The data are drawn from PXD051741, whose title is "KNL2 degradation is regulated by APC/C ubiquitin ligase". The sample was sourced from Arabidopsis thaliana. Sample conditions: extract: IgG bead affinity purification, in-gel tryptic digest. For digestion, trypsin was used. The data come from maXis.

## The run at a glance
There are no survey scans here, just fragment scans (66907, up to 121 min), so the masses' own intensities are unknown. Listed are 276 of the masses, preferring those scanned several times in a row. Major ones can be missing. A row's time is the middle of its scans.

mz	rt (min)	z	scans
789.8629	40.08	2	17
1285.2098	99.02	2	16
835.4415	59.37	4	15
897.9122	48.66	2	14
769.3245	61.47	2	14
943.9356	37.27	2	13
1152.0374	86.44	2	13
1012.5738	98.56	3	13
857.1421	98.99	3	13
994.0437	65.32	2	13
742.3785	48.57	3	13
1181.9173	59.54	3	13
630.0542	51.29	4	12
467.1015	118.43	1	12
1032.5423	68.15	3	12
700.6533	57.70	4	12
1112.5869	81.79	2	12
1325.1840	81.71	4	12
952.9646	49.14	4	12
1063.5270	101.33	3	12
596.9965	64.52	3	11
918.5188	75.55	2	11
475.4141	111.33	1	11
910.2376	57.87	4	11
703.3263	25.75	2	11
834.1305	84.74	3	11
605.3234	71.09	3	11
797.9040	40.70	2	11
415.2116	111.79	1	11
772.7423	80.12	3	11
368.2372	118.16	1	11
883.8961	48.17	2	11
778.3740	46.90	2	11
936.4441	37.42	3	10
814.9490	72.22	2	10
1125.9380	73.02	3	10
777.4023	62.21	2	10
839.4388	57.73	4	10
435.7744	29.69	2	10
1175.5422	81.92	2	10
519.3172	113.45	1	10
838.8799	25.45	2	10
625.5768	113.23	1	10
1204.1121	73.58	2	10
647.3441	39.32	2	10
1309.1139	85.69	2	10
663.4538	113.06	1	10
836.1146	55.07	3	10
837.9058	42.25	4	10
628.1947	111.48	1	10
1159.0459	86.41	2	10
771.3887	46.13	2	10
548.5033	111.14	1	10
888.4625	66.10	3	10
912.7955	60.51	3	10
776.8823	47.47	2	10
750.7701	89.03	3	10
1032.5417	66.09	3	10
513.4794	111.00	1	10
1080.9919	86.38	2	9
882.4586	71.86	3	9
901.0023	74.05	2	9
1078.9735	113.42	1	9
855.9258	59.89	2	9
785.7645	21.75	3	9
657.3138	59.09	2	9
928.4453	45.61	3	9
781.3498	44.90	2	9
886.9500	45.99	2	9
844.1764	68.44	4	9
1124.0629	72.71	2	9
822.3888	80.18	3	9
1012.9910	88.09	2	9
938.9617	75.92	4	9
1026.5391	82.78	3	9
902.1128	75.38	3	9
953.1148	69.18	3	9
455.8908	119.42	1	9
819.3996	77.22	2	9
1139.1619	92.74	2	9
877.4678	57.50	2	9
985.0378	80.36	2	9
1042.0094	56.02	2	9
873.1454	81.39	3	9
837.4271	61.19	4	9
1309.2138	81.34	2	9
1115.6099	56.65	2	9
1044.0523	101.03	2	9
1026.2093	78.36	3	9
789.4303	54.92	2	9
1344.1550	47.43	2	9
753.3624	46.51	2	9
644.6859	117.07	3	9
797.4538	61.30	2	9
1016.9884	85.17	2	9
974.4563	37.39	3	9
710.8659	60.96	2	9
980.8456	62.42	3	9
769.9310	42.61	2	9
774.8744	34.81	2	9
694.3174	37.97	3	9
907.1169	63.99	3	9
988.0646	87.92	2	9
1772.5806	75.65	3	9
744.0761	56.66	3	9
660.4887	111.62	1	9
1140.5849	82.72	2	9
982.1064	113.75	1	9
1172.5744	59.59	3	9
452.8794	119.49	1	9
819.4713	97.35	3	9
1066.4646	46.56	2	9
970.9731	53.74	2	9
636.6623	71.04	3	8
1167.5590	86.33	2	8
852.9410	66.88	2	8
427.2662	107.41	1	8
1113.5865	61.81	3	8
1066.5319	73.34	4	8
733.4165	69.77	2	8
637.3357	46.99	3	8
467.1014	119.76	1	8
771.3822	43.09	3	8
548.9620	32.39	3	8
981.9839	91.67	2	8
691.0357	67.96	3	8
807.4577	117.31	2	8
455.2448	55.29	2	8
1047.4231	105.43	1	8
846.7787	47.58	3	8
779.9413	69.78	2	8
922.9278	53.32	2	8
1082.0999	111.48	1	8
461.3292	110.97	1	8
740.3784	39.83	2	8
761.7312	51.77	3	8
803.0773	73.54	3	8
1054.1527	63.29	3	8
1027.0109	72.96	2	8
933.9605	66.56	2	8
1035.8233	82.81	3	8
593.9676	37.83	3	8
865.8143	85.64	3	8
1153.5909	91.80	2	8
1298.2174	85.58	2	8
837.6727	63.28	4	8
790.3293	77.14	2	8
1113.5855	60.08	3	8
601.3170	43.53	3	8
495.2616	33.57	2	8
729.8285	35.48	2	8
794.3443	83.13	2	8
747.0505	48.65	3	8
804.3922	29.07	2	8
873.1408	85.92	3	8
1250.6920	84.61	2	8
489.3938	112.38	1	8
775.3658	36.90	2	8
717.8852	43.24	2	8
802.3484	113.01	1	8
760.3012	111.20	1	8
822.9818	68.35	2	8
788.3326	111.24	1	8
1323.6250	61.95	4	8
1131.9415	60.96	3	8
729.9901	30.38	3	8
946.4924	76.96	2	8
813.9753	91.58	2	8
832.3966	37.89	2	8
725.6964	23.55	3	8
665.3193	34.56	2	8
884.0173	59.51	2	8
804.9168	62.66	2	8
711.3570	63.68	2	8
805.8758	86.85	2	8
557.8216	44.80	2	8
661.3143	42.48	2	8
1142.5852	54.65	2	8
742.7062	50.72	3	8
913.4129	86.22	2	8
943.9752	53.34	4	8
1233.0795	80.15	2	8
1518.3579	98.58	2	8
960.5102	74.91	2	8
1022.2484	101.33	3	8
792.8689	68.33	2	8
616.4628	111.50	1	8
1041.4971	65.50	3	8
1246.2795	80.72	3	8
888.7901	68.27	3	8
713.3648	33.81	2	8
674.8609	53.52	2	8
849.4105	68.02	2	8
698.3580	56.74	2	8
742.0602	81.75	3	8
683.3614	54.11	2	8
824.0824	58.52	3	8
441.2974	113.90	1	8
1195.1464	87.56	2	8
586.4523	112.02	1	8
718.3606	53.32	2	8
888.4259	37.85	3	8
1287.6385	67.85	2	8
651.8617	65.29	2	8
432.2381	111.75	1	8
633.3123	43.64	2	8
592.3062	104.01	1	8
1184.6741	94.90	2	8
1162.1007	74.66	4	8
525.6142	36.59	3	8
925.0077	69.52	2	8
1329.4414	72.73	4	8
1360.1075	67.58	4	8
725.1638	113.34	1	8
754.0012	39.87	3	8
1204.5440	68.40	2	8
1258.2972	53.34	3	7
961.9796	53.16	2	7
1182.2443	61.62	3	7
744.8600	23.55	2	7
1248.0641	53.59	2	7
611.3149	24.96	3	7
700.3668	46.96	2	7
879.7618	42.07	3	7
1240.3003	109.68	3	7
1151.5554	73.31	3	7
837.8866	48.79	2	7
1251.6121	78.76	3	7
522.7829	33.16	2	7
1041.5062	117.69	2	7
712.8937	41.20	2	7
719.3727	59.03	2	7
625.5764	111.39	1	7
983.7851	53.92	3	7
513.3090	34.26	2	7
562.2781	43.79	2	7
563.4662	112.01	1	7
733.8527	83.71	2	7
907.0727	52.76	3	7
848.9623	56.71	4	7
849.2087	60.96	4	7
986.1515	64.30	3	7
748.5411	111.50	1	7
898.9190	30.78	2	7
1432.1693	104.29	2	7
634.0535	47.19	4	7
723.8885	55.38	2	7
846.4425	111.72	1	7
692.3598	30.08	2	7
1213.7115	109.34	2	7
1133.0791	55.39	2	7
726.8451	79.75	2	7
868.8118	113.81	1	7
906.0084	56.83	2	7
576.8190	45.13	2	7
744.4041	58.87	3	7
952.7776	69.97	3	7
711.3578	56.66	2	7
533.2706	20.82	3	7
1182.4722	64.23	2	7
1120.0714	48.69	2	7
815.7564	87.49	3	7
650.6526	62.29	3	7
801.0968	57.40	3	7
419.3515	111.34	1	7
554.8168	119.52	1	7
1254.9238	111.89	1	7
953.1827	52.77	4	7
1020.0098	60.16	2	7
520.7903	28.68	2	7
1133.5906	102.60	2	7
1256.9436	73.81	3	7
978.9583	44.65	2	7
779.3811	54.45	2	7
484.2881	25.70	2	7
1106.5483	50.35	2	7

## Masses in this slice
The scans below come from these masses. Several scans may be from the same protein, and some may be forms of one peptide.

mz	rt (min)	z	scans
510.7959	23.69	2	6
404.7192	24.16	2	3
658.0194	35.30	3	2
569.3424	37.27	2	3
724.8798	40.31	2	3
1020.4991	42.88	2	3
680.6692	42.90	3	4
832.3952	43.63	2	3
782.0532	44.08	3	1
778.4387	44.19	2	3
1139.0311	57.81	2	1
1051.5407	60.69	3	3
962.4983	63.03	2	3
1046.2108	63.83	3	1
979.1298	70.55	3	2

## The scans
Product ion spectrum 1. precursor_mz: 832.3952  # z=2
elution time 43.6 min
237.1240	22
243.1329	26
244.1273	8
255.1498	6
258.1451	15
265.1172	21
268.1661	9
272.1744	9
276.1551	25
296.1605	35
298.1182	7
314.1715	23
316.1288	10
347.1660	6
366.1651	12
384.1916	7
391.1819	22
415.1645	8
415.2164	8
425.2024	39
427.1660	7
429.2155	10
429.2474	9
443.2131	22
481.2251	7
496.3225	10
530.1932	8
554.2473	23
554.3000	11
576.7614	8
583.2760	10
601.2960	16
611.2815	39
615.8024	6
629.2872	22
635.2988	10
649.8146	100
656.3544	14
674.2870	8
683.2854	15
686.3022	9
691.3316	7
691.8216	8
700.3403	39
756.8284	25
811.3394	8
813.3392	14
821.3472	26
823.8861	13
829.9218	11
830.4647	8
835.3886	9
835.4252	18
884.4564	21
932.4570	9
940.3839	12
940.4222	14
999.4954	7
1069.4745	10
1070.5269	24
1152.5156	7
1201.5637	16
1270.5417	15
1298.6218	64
Peak annotations: y_4 at 496.3225, y_5 +C(cam) at 656.3544, y_7 +DI at 884.4564, y_8 +D at 999.4954, y_9 +A at 1070.5269, y_10 +M at 1201.5637, y_10^2 at 601.2960, y_11 +P at 1298.6218, y_11^2 at 649.8146, y_12^2 +T at 700.3403, b_2 +TY at 265.1172, b_3 +T at 366.1651, y_12-H2O^2 at 691.3316, y_12-NH3^2 at 691.8216, a_2 at 237.1240, p-NH3^2 at 823.8861, int PMAD at 415.1645, int PMADD at 530.1932
Candidate: TYTPMADDIC(cam)HVLK
Probability correct: 99%
Source protein: Carbon catabolite repressor protein 4 homolog 1 (CCR4-1, Q8W0Z9)
Probable co-eluting peptide: EALEWLDENQNSEKEEYDEK, charge 3, m/z 833.37; its peaks: y_2 at 276.1551, b_3 at 314.1715, y_3 at 391.1819, b_4 at 443.2131, y_4 at 554.2473, b_5 at 629.2872, y_5 at 683.2854, y_7 at 940.4222, y_10 at 1270.5417

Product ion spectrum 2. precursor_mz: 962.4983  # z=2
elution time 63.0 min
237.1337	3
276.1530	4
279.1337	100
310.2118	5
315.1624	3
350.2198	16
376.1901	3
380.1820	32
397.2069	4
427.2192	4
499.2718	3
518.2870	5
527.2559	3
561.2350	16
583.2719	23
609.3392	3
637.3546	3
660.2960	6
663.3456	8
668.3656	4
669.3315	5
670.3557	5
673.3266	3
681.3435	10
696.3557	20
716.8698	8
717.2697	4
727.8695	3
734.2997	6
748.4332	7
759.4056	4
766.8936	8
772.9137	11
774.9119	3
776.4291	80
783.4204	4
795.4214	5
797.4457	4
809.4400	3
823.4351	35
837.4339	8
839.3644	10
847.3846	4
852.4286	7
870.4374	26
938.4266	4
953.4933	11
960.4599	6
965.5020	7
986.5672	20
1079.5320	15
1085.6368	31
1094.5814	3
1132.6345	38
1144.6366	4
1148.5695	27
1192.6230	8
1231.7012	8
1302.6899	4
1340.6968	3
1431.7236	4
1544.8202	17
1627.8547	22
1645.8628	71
Peak annotations: y_2 +PY at 279.1337, y_3 +T at 380.1820, y_7 at 839.3644, y_8 +V at 938.4266, y_10 +PI at 1148.5695, b_2 +VH at 237.1337, b_3 +L at 350.2198, b_6 +PSE at 663.3456, b_7 +I at 776.4291, b_9 +PI at 986.5672, b_10 +V at 1085.6368, b_12 +GC(cam) at 1302.6899, b_13 +E at 1431.7236, b_14 +L at 1544.8202, b_14^2 at 772.9137, b_15 +T at 1645.8628, b_15^2 at 823.4351, b_15-H2O at 1627.8547, a_7 at 748.4332, p-H2O^2 at 953.4933, int PIV at 310.2118, int LPSE at 427.2192, int PSEIPI at 637.3546
Candidate: VHLPSEIPIVGC(cam)ELTPY
Probability correct: 99%
Source protein: Carbon catabolite repressor protein 4 homolog 1 (CCR4-1, Q8W0Z9) (or a close relative)

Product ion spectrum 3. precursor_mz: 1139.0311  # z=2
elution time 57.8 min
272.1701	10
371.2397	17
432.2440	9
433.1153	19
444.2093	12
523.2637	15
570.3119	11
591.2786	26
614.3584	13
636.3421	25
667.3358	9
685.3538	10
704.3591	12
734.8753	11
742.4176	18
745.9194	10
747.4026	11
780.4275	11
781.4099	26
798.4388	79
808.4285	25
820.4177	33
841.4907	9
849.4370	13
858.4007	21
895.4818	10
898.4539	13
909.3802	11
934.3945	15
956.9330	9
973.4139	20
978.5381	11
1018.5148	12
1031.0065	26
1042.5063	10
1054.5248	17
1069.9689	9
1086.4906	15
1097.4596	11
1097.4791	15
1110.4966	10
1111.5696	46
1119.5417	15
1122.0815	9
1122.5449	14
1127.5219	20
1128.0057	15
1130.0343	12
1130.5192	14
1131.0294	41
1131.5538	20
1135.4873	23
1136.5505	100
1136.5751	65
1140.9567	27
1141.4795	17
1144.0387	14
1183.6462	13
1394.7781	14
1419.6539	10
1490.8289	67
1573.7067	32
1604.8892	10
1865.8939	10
Peak annotations: y_4 at 570.3119, y_7 +GC(cam)A at 858.4007, y_8 +D at 973.4139, y_9 +I at 1086.4906, y_14 at 1573.7067, b_4 at 444.2093, b_5 +F at 591.2786, b_6 +I at 704.3591, b_13 at 1419.6539, p-H2O^2 at 1130.0343, p-NH3^2 at 1130.5192
Candidate: TNEVFIGNTNTIDGC(cam)ATFFR
Probability correct: 90%
Source protein: Carbon catabolite repressor protein 4 homolog 1 (CCR4-1, Q8W0Z9)
Probable co-eluting peptide: GNAVANNQDELSSAVTALGGFSR, charge 2, m/z 1139.55; its peaks: y_5 at 523.2637, y_6 at 636.3421, y_8 at 808.4285, y_10 at 978.5381, y_18 at 1865.8939

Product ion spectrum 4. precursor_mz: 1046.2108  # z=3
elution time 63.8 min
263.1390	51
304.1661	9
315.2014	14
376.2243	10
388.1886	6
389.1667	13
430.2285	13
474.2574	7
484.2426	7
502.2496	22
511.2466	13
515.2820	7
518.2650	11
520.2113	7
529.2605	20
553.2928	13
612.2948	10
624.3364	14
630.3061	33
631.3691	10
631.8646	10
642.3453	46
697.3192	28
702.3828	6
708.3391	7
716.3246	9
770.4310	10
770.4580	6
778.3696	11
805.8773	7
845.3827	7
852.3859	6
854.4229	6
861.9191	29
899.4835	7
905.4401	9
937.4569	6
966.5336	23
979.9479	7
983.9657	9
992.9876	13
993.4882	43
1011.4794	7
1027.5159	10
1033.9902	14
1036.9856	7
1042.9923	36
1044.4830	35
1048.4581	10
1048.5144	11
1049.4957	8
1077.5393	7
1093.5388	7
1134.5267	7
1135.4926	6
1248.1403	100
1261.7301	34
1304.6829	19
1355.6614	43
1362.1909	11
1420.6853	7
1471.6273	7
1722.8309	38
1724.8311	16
Peak annotations: y_13 at 1261.7301, y_13^2 at 631.3691, y_21^2 at 1077.5393, y_24^2 +PML at 1248.1403, y_25^2 +I at 1304.6829, y_26^2 +D at 1362.1909, b_6 at 529.2605, b_7 +I at 642.3453, b_6-H2O at 511.2466, b_7-H2O at 624.3364
Candidate: IAASADIPMLVC(cam)GDFNTVPASAPHTLLAVGK
Probability correct: 60%
Source protein: Carbon catabolite repressor protein 4 homolog 1 (CCR4-1, Q8W0Z9), if the peptide is right

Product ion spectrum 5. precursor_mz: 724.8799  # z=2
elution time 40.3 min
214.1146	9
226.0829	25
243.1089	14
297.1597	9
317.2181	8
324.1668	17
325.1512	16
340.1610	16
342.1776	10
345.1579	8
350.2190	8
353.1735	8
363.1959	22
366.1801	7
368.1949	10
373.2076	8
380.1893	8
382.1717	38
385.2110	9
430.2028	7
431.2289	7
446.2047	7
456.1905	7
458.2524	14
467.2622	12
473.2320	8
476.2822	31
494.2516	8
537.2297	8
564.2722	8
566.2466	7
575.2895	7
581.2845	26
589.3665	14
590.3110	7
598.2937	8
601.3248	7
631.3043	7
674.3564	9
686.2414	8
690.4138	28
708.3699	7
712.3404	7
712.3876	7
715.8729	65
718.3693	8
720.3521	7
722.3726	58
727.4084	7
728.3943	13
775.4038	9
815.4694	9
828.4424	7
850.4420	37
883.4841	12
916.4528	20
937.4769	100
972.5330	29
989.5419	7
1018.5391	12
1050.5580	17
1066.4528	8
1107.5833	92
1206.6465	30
Peak annotations: y_3 +TSR at 363.1959, y_4 +L at 476.2822, y_5 +I at 589.3665, y_6 +T at 690.4138, y_7 +C(cam) at 850.4420, y_8 +S at 937.4769, y_9 +L at 1050.5580, y_10 +G at 1107.5833, y_11 +V at 1206.6465, b_2 +QN at 243.1089, b_3 +V at 342.1776, b_2-NH3 at 226.0829, b_3-H2O at 324.1668, b_3-NH3 at 325.1512, b_4-NH3 at 382.1717, p-H2O^2 at 715.8729
Candidate: QNVGLSC(cam)TILTSR
Probability correct: 99%
Source protein: Carbon catabolite repressor protein 4 homolog 1 (CCR4-1, Q8W0Z9)
Probable co-eluting peptide: ALC(cam)LLTTGQNVTR, charge 2, m/z 723.89; its peaks: b_3 at 345.1579, y_6 at 674.3564, y_7 at 775.4038, y_9 at 989.5419

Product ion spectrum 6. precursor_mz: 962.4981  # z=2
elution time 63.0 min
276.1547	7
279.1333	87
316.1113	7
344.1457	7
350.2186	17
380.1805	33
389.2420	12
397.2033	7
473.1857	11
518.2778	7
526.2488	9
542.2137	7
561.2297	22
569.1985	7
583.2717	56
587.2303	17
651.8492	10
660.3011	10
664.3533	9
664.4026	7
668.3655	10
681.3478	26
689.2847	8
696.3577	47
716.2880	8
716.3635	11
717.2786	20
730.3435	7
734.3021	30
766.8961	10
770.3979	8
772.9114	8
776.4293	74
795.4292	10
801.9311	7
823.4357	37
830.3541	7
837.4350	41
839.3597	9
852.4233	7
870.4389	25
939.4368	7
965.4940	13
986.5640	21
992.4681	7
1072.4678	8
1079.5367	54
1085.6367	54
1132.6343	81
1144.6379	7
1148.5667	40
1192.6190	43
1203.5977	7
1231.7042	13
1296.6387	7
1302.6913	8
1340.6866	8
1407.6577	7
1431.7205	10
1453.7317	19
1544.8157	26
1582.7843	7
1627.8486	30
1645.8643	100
Same precursor as scan 2 and at about the same time. The peaks in common include scan 2's b_14, b_14^2, b_15, b_15^2, y_2, y_3, y_7 and y_10.
Peak annotations: y_2 +PY at 279.1333, y_3 +T at 380.1805, y_7 at 839.3597, y_10 +PIV at 1148.5667, b_3 +VHL at 350.2186, b_7 at 776.4293, b_9 +PI at 986.5640, b_10 +V at 1085.6367, b_12 +GC(cam) at 1302.6913, b_12^2 at 651.8492, b_13 +E at 1431.7205, b_13^2 at 716.3635, b_14 +L at 1544.8157, b_14^2 at 772.9114, b_15 +T at 1645.8643, b_15^2 at 823.4357, b_15-H2O at 1627.8486
Candidate: VHLPSEIPIVGC(cam)ELTPY
Probability correct: 99%
Source protein: Carbon catabolite repressor protein 4 homolog 1 (CCR4-1, Q8W0Z9) (or a close relative)

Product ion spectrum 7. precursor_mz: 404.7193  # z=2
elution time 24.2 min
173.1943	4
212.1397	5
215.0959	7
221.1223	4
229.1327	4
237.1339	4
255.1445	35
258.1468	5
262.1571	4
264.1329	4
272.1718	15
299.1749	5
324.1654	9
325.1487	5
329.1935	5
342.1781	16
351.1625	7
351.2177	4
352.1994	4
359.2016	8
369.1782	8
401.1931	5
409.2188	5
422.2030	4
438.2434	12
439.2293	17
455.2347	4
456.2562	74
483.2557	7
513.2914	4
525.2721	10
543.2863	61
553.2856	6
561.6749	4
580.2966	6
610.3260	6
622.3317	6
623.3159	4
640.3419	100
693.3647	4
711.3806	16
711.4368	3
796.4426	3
Peak annotations: y_2 +PR at 272.1718, y_3 +S at 359.2016, y_4 +P at 456.2562, y_5 +S at 543.2863, y_6 +P at 640.3419, y_7 +A at 711.3806, y_2-NH3 at 255.1445, y_3-NH3 at 342.1781, y_4-H2O at 438.2434, y_4-NH3 at 439.2293, y_5-H2O at 525.2721, y_6-H2O at 622.3317, y_6-NH3 at 623.3159, y_7-H2O at 693.3647, int PSPS at 369.1782
Candidate: PAPSPSPR
Probability correct: 99%
Source protein: Carbon catabolite repressor protein 4 homolog 1 (CCR4-1, Q8W0Z9) (or a close relative)

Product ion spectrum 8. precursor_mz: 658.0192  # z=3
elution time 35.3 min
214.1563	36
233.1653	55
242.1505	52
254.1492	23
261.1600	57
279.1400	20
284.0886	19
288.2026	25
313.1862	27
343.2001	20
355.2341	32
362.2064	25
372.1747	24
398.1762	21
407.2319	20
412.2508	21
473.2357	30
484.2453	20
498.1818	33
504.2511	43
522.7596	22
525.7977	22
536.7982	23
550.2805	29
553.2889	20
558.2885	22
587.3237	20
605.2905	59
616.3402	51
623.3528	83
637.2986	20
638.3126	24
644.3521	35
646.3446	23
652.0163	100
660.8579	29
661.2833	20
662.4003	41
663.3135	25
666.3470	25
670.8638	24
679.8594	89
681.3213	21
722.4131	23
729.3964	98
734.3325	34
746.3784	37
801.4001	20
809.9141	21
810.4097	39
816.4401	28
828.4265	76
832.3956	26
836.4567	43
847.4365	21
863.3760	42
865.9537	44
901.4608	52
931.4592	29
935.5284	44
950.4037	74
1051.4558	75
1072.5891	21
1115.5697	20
Peak annotations: y_5 at 623.3528, y_6 +V at 722.4131, y_7 +N at 836.4567, y_8 +V at 935.5284, y_9 +H at 1072.5891, y_9^2 at 536.7982, y_10^2 +T at 587.3237, y_11^2 +N at 644.3521, y_12^2 +A at 679.8594, y_13^2 +V at 729.3964, y_15^2 +LC(cam) at 865.9537, b_2 +QL at 242.1505, b_3 +L at 355.2341, y_12-H2O^2 at 670.8638, b_12-H2O^2 at 666.3470, a_2 at 214.1563, p-H2O^3 at 652.0163, int VNV at 313.1862
Candidate: QLLC(cam)VANTHVNVPHELK
Probability correct: 98%
Source protein: Carbon catabolite repressor protein 4 homolog 1 (CCR4-1, Q8W0Z9)

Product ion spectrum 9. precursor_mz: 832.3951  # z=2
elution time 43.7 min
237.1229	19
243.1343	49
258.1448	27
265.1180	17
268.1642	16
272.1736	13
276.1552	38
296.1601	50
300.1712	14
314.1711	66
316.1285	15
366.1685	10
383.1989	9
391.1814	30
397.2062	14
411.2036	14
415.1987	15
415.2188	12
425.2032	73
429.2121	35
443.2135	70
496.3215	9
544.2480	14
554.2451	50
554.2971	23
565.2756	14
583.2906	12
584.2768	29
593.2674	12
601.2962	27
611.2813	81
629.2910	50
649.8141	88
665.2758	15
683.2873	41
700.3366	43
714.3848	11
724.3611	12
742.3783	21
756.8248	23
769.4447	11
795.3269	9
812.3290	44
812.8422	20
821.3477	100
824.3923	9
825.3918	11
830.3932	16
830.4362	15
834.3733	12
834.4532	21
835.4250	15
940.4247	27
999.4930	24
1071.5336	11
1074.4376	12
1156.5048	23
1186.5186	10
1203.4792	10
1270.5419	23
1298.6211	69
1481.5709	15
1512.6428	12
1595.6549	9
The same precursor as scan 1 and at about the same time. Shared peaks include scan 1's b_2, b_3, y_4, y_8, y_10^2, y_11, y_11^2 and y_12^2.
Peak annotations: y_4 at 496.3215, y_6 +IC(cam) at 769.4447, y_8 +DD at 999.4930, y_10^2 +MA at 601.2962, y_11 +P at 1298.6211, y_11^2 at 649.8141, y_12^2 +T at 700.3366, b_2 +TY at 265.1180, b_3 +T at 366.1685, a_2 at 237.1229
Candidate: TYTPMADDIC(cam)HVLK
Probability correct: 90%
Source protein: Carbon catabolite repressor protein 4 homolog 1 (CCR4-1, Q8W0Z9)
Probable co-eluting peptide: EALEWLDENQNSEKEEYDEK, charge 3, m/z 833.37; its peaks: y_2 at 276.1552, b_3 at 314.1711, y_3 at 391.1814, b_4 at 443.2135, y_4 at 554.2451, b_5 at 629.2910, y_5 at 683.2873, b_6 at 742.3783, y_6 at 812.3290, y_7 at 940.4247, y_9 at 1156.5048, y_10 at 1270.5419, y_12 at 1512.6428

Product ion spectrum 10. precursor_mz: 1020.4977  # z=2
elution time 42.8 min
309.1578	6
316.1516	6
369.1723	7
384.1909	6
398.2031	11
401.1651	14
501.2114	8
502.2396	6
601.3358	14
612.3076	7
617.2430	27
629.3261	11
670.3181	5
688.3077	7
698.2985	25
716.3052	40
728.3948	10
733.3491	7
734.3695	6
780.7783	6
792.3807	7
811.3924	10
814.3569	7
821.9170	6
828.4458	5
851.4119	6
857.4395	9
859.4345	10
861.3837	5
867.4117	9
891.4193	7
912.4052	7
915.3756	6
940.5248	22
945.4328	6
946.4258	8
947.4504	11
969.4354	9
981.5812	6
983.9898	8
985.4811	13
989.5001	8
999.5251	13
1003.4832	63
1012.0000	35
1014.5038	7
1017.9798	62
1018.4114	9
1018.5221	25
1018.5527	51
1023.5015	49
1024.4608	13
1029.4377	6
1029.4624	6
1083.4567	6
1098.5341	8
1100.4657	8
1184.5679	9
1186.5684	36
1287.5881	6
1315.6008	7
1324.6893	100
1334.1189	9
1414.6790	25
Peak annotations: y_5 at 601.3358, y_8 +PLE at 940.5248, y_12 at 1324.6893, b_6 at 617.2430, b_7 +V at 716.3052, b_10 +PES at 1029.4377, b_11 +A at 1100.4657, b_18^2 at 947.4504, b_4-H2O at 369.1723, b_7-H2O at 698.2985, p-NH3^2 at 1012.0000, int PSTD at 401.1651
Candidate: TPSTDDVPESAPLEGHFLK
Probability correct: 90%
Source protein: Carbon catabolite repressor protein 4 homolog 1 (CCR4-1, Q8W0Z9)

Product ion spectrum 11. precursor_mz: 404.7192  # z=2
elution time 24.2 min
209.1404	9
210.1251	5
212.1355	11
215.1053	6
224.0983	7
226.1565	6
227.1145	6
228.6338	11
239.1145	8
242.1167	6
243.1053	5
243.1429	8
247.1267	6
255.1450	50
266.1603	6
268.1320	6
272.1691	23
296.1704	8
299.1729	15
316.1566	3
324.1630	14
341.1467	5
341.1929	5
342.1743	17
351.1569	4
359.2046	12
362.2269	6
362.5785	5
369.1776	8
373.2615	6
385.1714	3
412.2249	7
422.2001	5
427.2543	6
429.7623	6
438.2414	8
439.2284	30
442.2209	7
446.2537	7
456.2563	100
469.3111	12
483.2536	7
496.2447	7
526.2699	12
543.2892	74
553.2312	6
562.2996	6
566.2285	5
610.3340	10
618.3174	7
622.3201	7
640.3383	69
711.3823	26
The same precursor as scan 7 and at about the same time. The peaks in common include scan 7's y_2, y_3, y_4, y_5, y_6 and y_7.
Peak annotations: y_2 +PR at 272.1691, y_3 +S at 359.2046, y_4 +P at 456.2563, y_4^2 at 228.6338, y_5 +S at 543.2892, y_6 +P at 640.3383, y_7 +A at 711.3823, y_2-NH3 at 255.1450, y_3-H2O at 341.1929, y_3-NH3 at 342.1743, y_4-H2O at 438.2414, y_4-NH3 at 439.2284, y_5-NH3 at 526.2699, y_6-H2O at 622.3201, int PSPS at 369.1776
Candidate: PAPSPSPR
Probability correct: 99%
Source protein: Carbon catabolite repressor protein 4 homolog 1 (CCR4-1, Q8W0Z9) (or a close relative)

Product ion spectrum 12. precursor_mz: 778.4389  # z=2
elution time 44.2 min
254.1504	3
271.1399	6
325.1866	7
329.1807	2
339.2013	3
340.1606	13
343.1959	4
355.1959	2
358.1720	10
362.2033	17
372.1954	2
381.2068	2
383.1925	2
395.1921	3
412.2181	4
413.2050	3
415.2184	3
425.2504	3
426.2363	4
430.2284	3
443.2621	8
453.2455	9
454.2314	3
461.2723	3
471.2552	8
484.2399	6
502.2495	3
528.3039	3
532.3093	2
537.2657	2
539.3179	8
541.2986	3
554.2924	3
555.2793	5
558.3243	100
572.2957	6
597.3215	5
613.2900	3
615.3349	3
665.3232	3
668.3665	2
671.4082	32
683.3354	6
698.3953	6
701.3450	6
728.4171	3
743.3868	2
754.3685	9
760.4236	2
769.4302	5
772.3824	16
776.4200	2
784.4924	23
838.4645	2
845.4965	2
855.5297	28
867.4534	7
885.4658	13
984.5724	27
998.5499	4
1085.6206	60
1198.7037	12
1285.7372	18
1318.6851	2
Peak annotations: y_3 +SQK at 362.2033, y_4 +V at 461.2723, y_5 +P at 558.3243, y_6 +I at 671.4082, y_7 +I at 784.4924, y_8 +A at 855.5297, y_9 +E at 984.5724, y_10 +T at 1085.6206, y_11 +L at 1198.7037, y_12 +S at 1285.7372, b_3 +AAQ at 271.1399, b_4 +S at 358.1720, b_5 +L at 471.2552, b_7 +TE at 701.3450, b_8 +A at 772.3824, b_9 +I at 885.4658, b_10 +I at 998.5499, y_4-H2O at 443.2621, y_5-NH3 at 541.2986, y_13-H2O^2 at 698.3953, b_4-H2O at 340.1606, b_5-H2O at 453.2455, b_5-NH3 at 454.2314, b_6-H2O at 554.2924, b_6-NH3 at 555.2793, b_7-H2O at 683.3354, b_8-H2O at 754.3685, b_9-H2O at 867.4534, p-H2O^2 at 769.4302, int QSL at 329.1807, int PVSQ at 412.2181, int LTEA at 415.2184, int QSLT at 430.2284
Candidate: AAQSLTEAIIPVSQK
Probability correct: 99%
Source protein: Carbon catabolite repressor protein 4 homolog 1 (CCR4-1, Q8W0Z9)

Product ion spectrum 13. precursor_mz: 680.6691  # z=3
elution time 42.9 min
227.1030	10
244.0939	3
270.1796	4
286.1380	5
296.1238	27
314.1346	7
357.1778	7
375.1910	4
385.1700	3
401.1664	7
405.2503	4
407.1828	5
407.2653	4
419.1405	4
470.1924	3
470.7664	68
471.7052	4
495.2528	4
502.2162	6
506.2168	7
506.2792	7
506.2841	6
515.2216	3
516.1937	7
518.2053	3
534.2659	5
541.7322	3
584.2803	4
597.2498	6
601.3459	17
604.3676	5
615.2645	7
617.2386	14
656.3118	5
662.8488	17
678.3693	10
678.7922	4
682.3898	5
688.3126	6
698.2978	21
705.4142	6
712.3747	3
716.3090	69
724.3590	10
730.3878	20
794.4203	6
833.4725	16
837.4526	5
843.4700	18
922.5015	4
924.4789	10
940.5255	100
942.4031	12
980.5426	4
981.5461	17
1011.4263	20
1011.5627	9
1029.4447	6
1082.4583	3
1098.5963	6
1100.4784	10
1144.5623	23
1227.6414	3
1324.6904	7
Same neutral mass as scan 10, at another charge and at about the same time. Recurring here: that scan's b_6, b_7, b_10, b_11, y_5, y_8 and y_12.
Peak annotations: y_3 +FLK at 407.2653, y_5 +GH at 601.3459, y_6 +E at 730.3878, y_7 +L at 843.4700, y_8 +P at 940.5255, y_8^2 at 470.7664, y_9 +A at 1011.5627, y_9^2 at 506.2841, y_10 +S at 1098.5963, y_11 +E at 1227.6414, y_12 +P at 1324.6904, y_12^2 at 662.8488, b_3 +TPS at 286.1380, b_5 +TD at 502.2162, b_6 +D at 617.2386, b_7 +V at 716.3090, b_9 +PE at 942.4031, b_10 +S at 1029.4447, b_11 +A at 1100.4784, b_7-H2O at 698.2978, b_10-H2O at 1011.4263, b_11-H2O at 1082.4583, a_7 at 688.3126, int PE at 227.1030, int PES-H2O at 296.1238, int PES at 314.1346, int PESA at 385.1700, int PSTD at 401.1664, int STDD at 419.1405, int PSTDD at 516.1937, int PLEGH at 534.2659, int PSTDDV at 615.2645
Candidate: TPSTDDVPESAPLEGHFLK
Probability correct: 90%
Lower-ranked matches: PTSTDDVPESAPLEGHFLK [5%]
Source protein: Carbon catabolite repressor protein 4 homolog 1 (CCR4-1, Q8W0Z9)

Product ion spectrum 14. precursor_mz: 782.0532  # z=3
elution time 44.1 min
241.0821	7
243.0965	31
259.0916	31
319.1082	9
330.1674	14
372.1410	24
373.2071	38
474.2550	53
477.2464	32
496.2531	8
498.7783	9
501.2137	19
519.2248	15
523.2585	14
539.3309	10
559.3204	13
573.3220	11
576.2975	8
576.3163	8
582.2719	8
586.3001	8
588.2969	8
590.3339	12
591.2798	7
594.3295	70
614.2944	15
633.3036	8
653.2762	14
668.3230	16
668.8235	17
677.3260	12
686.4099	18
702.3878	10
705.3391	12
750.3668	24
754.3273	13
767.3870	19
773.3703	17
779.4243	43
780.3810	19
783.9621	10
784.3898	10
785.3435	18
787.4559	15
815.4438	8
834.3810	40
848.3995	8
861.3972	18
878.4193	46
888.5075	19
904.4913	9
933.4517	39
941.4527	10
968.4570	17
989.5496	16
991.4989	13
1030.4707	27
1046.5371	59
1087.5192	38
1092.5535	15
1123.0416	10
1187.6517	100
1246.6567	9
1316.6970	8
Peak annotations: y_4 at 477.2464, y_5 +L at 590.3339, y_6 +C(cam) at 750.3668, y_7 +Q at 878.4193, y_8 +L at 991.4989, y_8^2 at 496.2531, y_9 +T at 1092.5535, y_19^2 at 1087.5192, y_20^2 +A at 1123.0416, b_7 at 767.3870, b_11^2 at 591.2798, b_13^2 +AT at 677.3260, y_7-NH3 at 861.3972, y_14-H2O^2 at 780.3810, b_9-H2O at 933.4517, b_11-H2O^2 at 582.2719, b_13-H2O^2 at 668.3230, b_13-H2O^2+i at 668.8235
Candidate: VAIC(cam)SVHPSETATLQC(cam)LGC(cam)LK
Probability correct: 99%
Source protein: Carbon catabolite repressor protein 4 homolog 1 (CCR4-1, Q8W0Z9)

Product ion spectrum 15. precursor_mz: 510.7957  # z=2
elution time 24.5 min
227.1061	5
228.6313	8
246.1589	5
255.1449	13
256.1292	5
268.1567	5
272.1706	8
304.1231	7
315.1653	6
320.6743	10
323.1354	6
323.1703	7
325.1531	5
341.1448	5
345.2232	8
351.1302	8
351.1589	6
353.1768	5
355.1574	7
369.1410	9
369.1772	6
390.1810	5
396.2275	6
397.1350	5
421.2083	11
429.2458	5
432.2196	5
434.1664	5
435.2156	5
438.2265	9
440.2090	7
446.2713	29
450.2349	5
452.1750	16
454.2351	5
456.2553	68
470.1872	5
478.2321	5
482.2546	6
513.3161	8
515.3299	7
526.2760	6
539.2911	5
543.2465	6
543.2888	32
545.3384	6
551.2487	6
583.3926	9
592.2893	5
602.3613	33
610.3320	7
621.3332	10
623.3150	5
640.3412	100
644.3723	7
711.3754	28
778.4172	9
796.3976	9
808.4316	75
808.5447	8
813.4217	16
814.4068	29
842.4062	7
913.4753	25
Against scan 7, the neutral mass is about 212.15 Da heavier. Shared peaks include that scan's y_2, y_4, y_5, y_6 and y_7.
Peak annotations: y_2 +PR at 272.1706, y_4 +PS at 456.2553, y_5 +S at 543.2888, y_6 +P at 640.3412, y_6^2 at 320.6743, y_7 +A at 711.3754, y_8 +P at 808.4316, y_2-NH3 at 255.1449, y_6-NH3 at 623.3150, b_7-H2O at 644.3723, int APS at 256.1292, int PSPS at 369.1772, int PAPSP at 450.2349
Candidate: VIPAPSPSPR
Probability correct: 99%
Source protein: Carbon catabolite repressor protein 4 homolog 1 (CCR4-1, Q8W0Z9) (or a close relative)

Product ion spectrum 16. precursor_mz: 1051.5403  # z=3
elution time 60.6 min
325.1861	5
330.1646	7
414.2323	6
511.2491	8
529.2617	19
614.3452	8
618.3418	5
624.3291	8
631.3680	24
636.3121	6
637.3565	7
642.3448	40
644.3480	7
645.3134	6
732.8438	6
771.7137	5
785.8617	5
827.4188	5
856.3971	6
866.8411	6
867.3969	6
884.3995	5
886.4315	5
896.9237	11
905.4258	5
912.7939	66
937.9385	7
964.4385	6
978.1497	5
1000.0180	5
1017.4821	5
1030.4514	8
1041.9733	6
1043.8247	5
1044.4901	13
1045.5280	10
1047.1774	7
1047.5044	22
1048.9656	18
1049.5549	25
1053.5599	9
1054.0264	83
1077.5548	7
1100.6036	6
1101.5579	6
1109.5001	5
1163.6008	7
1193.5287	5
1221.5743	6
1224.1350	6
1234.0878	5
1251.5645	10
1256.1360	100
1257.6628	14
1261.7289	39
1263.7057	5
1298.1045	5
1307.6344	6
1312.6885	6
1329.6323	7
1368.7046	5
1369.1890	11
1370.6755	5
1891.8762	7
Peak annotations: y_13 at 1261.7289, y_13^2 at 631.3680, y_21^2 at 1077.5548, y_24^2 +PM(ox)L at 1256.1360, y_25^2 +I at 1312.6885, b_5 at 414.2323, b_6 +D at 529.2617, b_7 +I at 642.3448, b_9 +PM(ox) at 886.4315, b_18 at 1891.8762, y_24-CH4SO^2 at 1224.1350, b_4-H2O at 325.1861, b_6-H2O at 511.2491, b_7-H2O at 624.3291, p-H2O^3 at 1045.5280
Candidate: IAASADIPM(ox)LVC(cam)GDFNTVPASAPHTLLAVGK
Probability correct: 60%
Source protein: Carbon catabolite repressor protein 4 homolog 1 (CCR4-1, Q8W0Z9), if the peptide is right

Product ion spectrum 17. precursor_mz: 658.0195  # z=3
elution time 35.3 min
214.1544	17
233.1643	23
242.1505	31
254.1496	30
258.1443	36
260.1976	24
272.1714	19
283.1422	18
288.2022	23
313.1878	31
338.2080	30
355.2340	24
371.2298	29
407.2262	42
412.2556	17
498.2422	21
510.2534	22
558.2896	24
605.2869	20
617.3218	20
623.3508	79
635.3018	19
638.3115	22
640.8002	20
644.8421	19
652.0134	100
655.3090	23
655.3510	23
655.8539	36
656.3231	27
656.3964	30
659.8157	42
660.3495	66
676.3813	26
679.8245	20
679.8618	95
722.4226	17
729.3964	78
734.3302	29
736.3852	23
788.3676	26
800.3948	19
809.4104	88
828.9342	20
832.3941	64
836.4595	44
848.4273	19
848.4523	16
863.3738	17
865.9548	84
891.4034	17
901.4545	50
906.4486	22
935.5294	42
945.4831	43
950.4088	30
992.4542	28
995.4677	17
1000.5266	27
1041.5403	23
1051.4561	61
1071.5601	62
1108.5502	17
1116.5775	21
Same precursor as scan 8 and at about the same time. Shared peaks include scan 8's b_3, y_5, y_6, y_7, y_8, y_12^2, y_13^2 and y_15^2.
Peak annotations: y_2 +LK at 260.1976, y_5 +PHE at 623.3508, y_6 +V at 722.4226, y_7 +N at 836.4595, y_8 +V at 935.5294, y_12^2 at 679.8618, y_13^2 +V at 729.3964, y_14^2 +C(cam) at 809.4104, y_15^2 +L at 865.9548, b_2 +QL at 242.1505, b_3 +L at 355.2340, y_3-H2O at 371.2298, b_3-NH3 at 338.2080, b_4-NH3 at 498.2422, b_9-H2O^2 at 510.2534, a_2 at 214.1544, p-H2O^3 at 652.0134
Candidate: QLLC(cam)VANTHVNVPHELK
Probability correct: 99%
Source protein: Carbon catabolite repressor protein 4 homolog 1 (CCR4-1, Q8W0Z9)
Probable co-eluting peptide: IQAVIEAGVC(cam)PR, charge 2, m/z 656.86; its peaks: y_2 at 272.1714, b_3 at 313.1878, b_4 at 412.2556, y_7 at 788.3676, y_8 at 901.4545, y_9 at 1000.5266, b_10 at 1041.5403, y_10 at 1071.5601

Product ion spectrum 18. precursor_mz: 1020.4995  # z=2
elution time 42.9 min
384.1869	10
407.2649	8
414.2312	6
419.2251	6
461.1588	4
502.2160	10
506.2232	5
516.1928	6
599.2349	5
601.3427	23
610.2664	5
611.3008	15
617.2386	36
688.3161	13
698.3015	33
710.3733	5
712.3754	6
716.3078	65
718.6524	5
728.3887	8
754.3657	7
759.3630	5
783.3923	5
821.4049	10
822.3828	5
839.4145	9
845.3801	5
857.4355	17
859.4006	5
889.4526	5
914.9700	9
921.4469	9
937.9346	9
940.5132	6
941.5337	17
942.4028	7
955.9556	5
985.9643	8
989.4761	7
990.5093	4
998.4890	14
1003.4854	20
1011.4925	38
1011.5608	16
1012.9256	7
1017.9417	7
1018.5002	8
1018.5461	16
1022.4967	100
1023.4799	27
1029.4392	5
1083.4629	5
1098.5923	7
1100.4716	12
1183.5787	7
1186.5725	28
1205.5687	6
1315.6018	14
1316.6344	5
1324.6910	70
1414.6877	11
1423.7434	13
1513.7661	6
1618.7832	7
Same neutral mass as scan 13, at another charge and at about the same time. Shared peaks include scan 13's b_10, b_11, y_3, y_5, y_8, y_9, y_10 and y_12.
Peak annotations: y_3 +FLK at 407.2649, y_5 +GH at 601.3427, y_8 +PLE at 940.5132, y_9 +A at 1011.5608, y_10 +S at 1098.5923, y_12 +PE at 1324.6910, y_13 +V at 1423.7434, y_13^2 at 712.3754, y_17^2 at 921.4469, b_5 at 502.2160, b_6 +D at 617.2386, b_7 +V at 716.3078, b_9 +PE at 942.4028, b_10 +S at 1029.4392, b_11 +A at 1100.4716, b_6-H2O at 599.2349, b_7-H2O at 698.3015, a_7 at 688.3161, p-H2O^2 at 1011.4925, int PSTDD at 516.1928
Candidate: TPSTDDVPESAPLEGHFLK
Probability correct: 99%
Source protein: Carbon catabolite repressor protein 4 homolog 1 (CCR4-1, Q8W0Z9)

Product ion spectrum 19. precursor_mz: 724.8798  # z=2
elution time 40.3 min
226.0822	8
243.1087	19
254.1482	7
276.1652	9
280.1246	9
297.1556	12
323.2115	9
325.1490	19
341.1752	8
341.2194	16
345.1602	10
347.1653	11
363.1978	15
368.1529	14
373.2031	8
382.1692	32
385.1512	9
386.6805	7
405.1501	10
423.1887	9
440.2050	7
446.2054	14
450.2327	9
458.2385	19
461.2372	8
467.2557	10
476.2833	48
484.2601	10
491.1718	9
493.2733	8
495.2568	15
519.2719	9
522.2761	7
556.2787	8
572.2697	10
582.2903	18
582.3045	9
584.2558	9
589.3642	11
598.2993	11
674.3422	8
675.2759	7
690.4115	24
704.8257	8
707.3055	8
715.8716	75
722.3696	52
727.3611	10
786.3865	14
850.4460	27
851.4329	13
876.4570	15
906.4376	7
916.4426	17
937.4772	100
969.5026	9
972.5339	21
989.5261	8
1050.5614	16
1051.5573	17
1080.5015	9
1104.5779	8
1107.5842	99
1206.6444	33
The same precursor as scan 5 and at about the same time. Recurring here: scan 5's y_4, y_5, y_6, y_7, y_8, y_9, y_10 and y_11.
Peak annotations: y_3 +TSR at 363.1978, y_4 +L at 476.2833, y_5 +I at 589.3642, y_6 +T at 690.4115, y_7 +C(cam) at 850.4460, y_8 +S at 937.4772, y_9 +L at 1050.5614, y_10 +G at 1107.5842, y_11 +V at 1206.6444, b_2 +QN at 243.1087, b_2-NH3 at 226.0822, b_3-NH3 at 325.1490, b_4-NH3 at 382.1692, b_5-NH3 at 495.2568, b_6-NH3 at 582.2903, p-H2O^2 at 715.8716, y_9+i at 1051.5573
Candidate: QNVGLSC(cam)TILTSR
Probability correct: 99%
Source protein: Carbon catabolite repressor protein 4 homolog 1 (CCR4-1, Q8W0Z9)

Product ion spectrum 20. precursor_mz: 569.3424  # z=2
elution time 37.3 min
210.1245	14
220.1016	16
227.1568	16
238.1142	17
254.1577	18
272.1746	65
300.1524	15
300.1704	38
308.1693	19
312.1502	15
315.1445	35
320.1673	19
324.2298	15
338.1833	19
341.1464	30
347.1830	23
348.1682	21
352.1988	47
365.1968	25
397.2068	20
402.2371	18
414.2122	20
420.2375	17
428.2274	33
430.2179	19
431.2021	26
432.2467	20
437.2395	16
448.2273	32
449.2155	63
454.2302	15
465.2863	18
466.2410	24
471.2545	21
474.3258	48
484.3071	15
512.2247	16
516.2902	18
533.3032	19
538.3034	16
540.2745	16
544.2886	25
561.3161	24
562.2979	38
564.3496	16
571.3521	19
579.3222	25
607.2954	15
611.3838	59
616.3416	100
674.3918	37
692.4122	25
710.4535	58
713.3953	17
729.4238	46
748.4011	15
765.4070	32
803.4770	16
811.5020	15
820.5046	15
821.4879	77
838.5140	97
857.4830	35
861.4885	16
Peak annotations: y_4 at 474.3258, y_5 +H at 611.3838, y_6 +V at 710.4535, y_7 +Q at 838.5140, b_2 +LW at 300.1704, b_3 +Q at 428.2274, b_6 +VHT at 765.4070, y_7-H2O at 820.5046, y_7-NH3 at 821.4879, a_2 at 272.1746, int VHT at 338.1833, int HTL at 352.1988, int WQV at 414.2122, int QVHT at 466.2410
Candidate: LWQVHTLLK
Probability correct: 99%
Source protein: Carbon catabolite repressor protein 4 homolog 1 (CCR4-1, Q8W0Z9) (or a close relative)

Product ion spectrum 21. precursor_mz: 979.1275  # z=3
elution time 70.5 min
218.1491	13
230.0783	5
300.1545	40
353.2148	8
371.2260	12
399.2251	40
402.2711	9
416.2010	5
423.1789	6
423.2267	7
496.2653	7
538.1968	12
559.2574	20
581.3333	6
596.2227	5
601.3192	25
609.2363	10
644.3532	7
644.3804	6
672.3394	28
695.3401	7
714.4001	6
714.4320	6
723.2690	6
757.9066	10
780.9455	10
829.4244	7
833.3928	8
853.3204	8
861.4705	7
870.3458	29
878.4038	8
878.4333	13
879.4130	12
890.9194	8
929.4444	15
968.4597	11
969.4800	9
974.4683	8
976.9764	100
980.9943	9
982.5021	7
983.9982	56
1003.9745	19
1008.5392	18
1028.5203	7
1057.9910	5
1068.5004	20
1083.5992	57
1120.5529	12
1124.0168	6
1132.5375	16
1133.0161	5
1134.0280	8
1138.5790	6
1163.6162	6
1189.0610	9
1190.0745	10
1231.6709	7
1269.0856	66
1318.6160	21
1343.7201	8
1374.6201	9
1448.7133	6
Peak annotations: y_5 at 601.3192, y_6 +L at 714.4001, y_7 +F at 861.4705, y_8 +F at 1008.5392, y_13^2 at 833.3928, y_16^2 +VQN at 1003.9745, y_17^2 +E at 1068.5004, y_18^2 +Q at 1132.5375, y_19^2 +L at 1189.0610, y_20^2 +C(cam) at 1269.0856, y_21^2 +V at 1318.6160, y_21^3 at 879.4130, b_3 +ADI at 300.1545, b_4 +V at 399.2251, b_5 +C(cam) at 559.2574, b_6 +L at 672.3394, b_8 +QE at 929.4444, b_9 +V at 1028.5203, y_8-NH3^2 at 496.2653, y_9-NH3 at 1120.5529, y_18-NH3^2 at 1124.0168, a_4 at 371.2260, int ND at 230.0783
Candidate: ADIVC(cam)LQEVQNDHFEEFFLPELDK
Probability correct: 99%
Source protein: Carbon catabolite repressor protein 4 homolog 1 (CCR4-1, Q8W0Z9)

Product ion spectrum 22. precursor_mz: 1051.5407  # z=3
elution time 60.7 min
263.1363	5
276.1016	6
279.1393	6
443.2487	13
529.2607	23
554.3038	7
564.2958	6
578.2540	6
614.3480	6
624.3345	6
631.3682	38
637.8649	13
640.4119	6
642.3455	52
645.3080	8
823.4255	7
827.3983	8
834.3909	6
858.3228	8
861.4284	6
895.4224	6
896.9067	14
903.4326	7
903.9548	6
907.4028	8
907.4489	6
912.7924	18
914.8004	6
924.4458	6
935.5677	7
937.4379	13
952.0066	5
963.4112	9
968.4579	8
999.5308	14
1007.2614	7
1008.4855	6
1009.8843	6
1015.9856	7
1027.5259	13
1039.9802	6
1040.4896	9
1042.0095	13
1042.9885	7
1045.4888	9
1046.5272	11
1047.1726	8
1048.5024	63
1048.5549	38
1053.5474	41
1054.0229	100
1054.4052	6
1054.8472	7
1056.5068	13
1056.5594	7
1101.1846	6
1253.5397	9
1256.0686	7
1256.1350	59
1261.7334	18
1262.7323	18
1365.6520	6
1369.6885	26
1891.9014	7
Peak annotations: y_9 at 935.5677, y_13 at 1261.7334, y_13^2 at 631.3682, y_24^2 at 1256.1350, b_6 at 529.2607, b_7 +I at 642.3455, b_10 +PM(ox)L at 999.5308, b_18 at 1891.9014, b_7-H2O at 624.3345, a_7 at 614.3480, y_13+i at 1262.7323
Candidate: IAASADIPM(ox)LVC(cam)GDFNTVPASAPHTLLAVGK
Probability correct: 60%
Source protein: Carbon catabolite repressor protein 4 homolog 1 (CCR4-1, Q8W0Z9), if the peptide is right

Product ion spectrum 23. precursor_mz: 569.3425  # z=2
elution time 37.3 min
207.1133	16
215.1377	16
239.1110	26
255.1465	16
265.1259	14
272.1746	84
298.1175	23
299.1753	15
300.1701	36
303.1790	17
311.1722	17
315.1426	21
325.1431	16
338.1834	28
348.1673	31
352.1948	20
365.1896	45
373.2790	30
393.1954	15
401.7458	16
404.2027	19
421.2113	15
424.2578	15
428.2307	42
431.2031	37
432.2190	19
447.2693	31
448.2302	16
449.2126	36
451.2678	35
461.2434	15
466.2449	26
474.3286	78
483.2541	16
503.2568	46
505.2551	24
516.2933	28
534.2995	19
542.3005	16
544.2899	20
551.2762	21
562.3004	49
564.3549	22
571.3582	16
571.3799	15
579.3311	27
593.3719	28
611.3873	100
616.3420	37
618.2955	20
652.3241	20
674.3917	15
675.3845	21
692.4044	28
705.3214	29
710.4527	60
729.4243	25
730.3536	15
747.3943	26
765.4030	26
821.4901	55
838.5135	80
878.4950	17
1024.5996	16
The same precursor as scan 20 and at about the same time. Shared peaks include that scan's b_2, b_3, b_6, y_4, y_5, y_6 and y_7.
Peak annotations: y_3 +LLK at 373.2790, y_4 +T at 474.3286, y_5 +H at 611.3873, y_6 +V at 710.4527, y_7 +Q at 838.5135, y_8 +W at 1024.5996, b_2 +LW at 300.1701, b_3 +Q at 428.2307, b_6 +VHT at 765.4030, b_7 +L at 878.4950, y_5-H2O at 593.3719, y_7-NH3 at 821.4901, b_6-H2O at 747.3943, a_2 at 272.1746, int VHT at 338.1834, int HTL at 352.1948, int VHTL at 451.2678, int WQVH at 551.2762
Candidate: LWQVHTLLK
Probability correct: 99%
Source protein: Carbon catabolite repressor protein 4 homolog 1 (CCR4-1, Q8W0Z9) (or a close relative)

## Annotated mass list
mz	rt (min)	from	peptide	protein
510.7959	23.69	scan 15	VIPAPSPSPR	CCR4-1 (or a close relative)
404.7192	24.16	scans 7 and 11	PAPSPSPR	CCR4-1 (or a close relative)
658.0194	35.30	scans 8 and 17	QLLC(cam)VANTHVNVPHELK	CCR4-1
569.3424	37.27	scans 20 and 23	LWQVHTLLK	CCR4-1 (or a close relative)
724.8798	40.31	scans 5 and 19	QNVGLSC(cam)TILTSR	CCR4-1
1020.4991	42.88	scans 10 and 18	TPSTDDVPESAPLEGHFLK	CCR4-1
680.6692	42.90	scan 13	TPSTDDVPESAPLEGHFLK	CCR4-1
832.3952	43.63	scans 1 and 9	TYTPMADDIC(cam)HVLK	CCR4-1
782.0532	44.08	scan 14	VAIC(cam)SVHPSETATLQC(cam)LGC(cam)LK	CCR4-1
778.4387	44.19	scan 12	AAQSLTEAIIPVSQK	CCR4-1
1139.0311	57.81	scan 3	TNEVFIGNTNTIDGC(cam)ATFFR	CCR4-1
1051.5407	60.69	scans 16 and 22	IAASADIPM(ox)LVC(cam)GDFNTVPASAPHTLLAVGK (uncertain)	CCR4-1, if the peptide is right
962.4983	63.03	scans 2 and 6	VHLPSEIPIVGC(cam)ELTPY	CCR4-1 (or a close relative)
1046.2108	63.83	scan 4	IAASADIPMLVC(cam)GDFNTVPASAPHTLLAVGK (uncertain)	CCR4-1, if the peptide is right
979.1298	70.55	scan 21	ADIVC(cam)LQEVQNDHFEEFFLPELDK	CCR4-1

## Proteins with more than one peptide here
- Scans 1, 2, 3, 5, 6, 7, 8, 9, 10, 11, 12, 13, 14, 15, 17, 18, 19, 20, 21 and 23: 12 peptides of Carbon catabolite repressor protein 4 homolog 1 (CCR4-1, Q8W0Z9). These scans cover residues 7-23, 32-50, 62-82, 175-188, 200-222, 292-315, 326-345, 362-376, 410-426 and 430-438 of its 602 residues. 4 of the peptides could also come from a close relative. Scans 4, 16 and 22 may belong here too.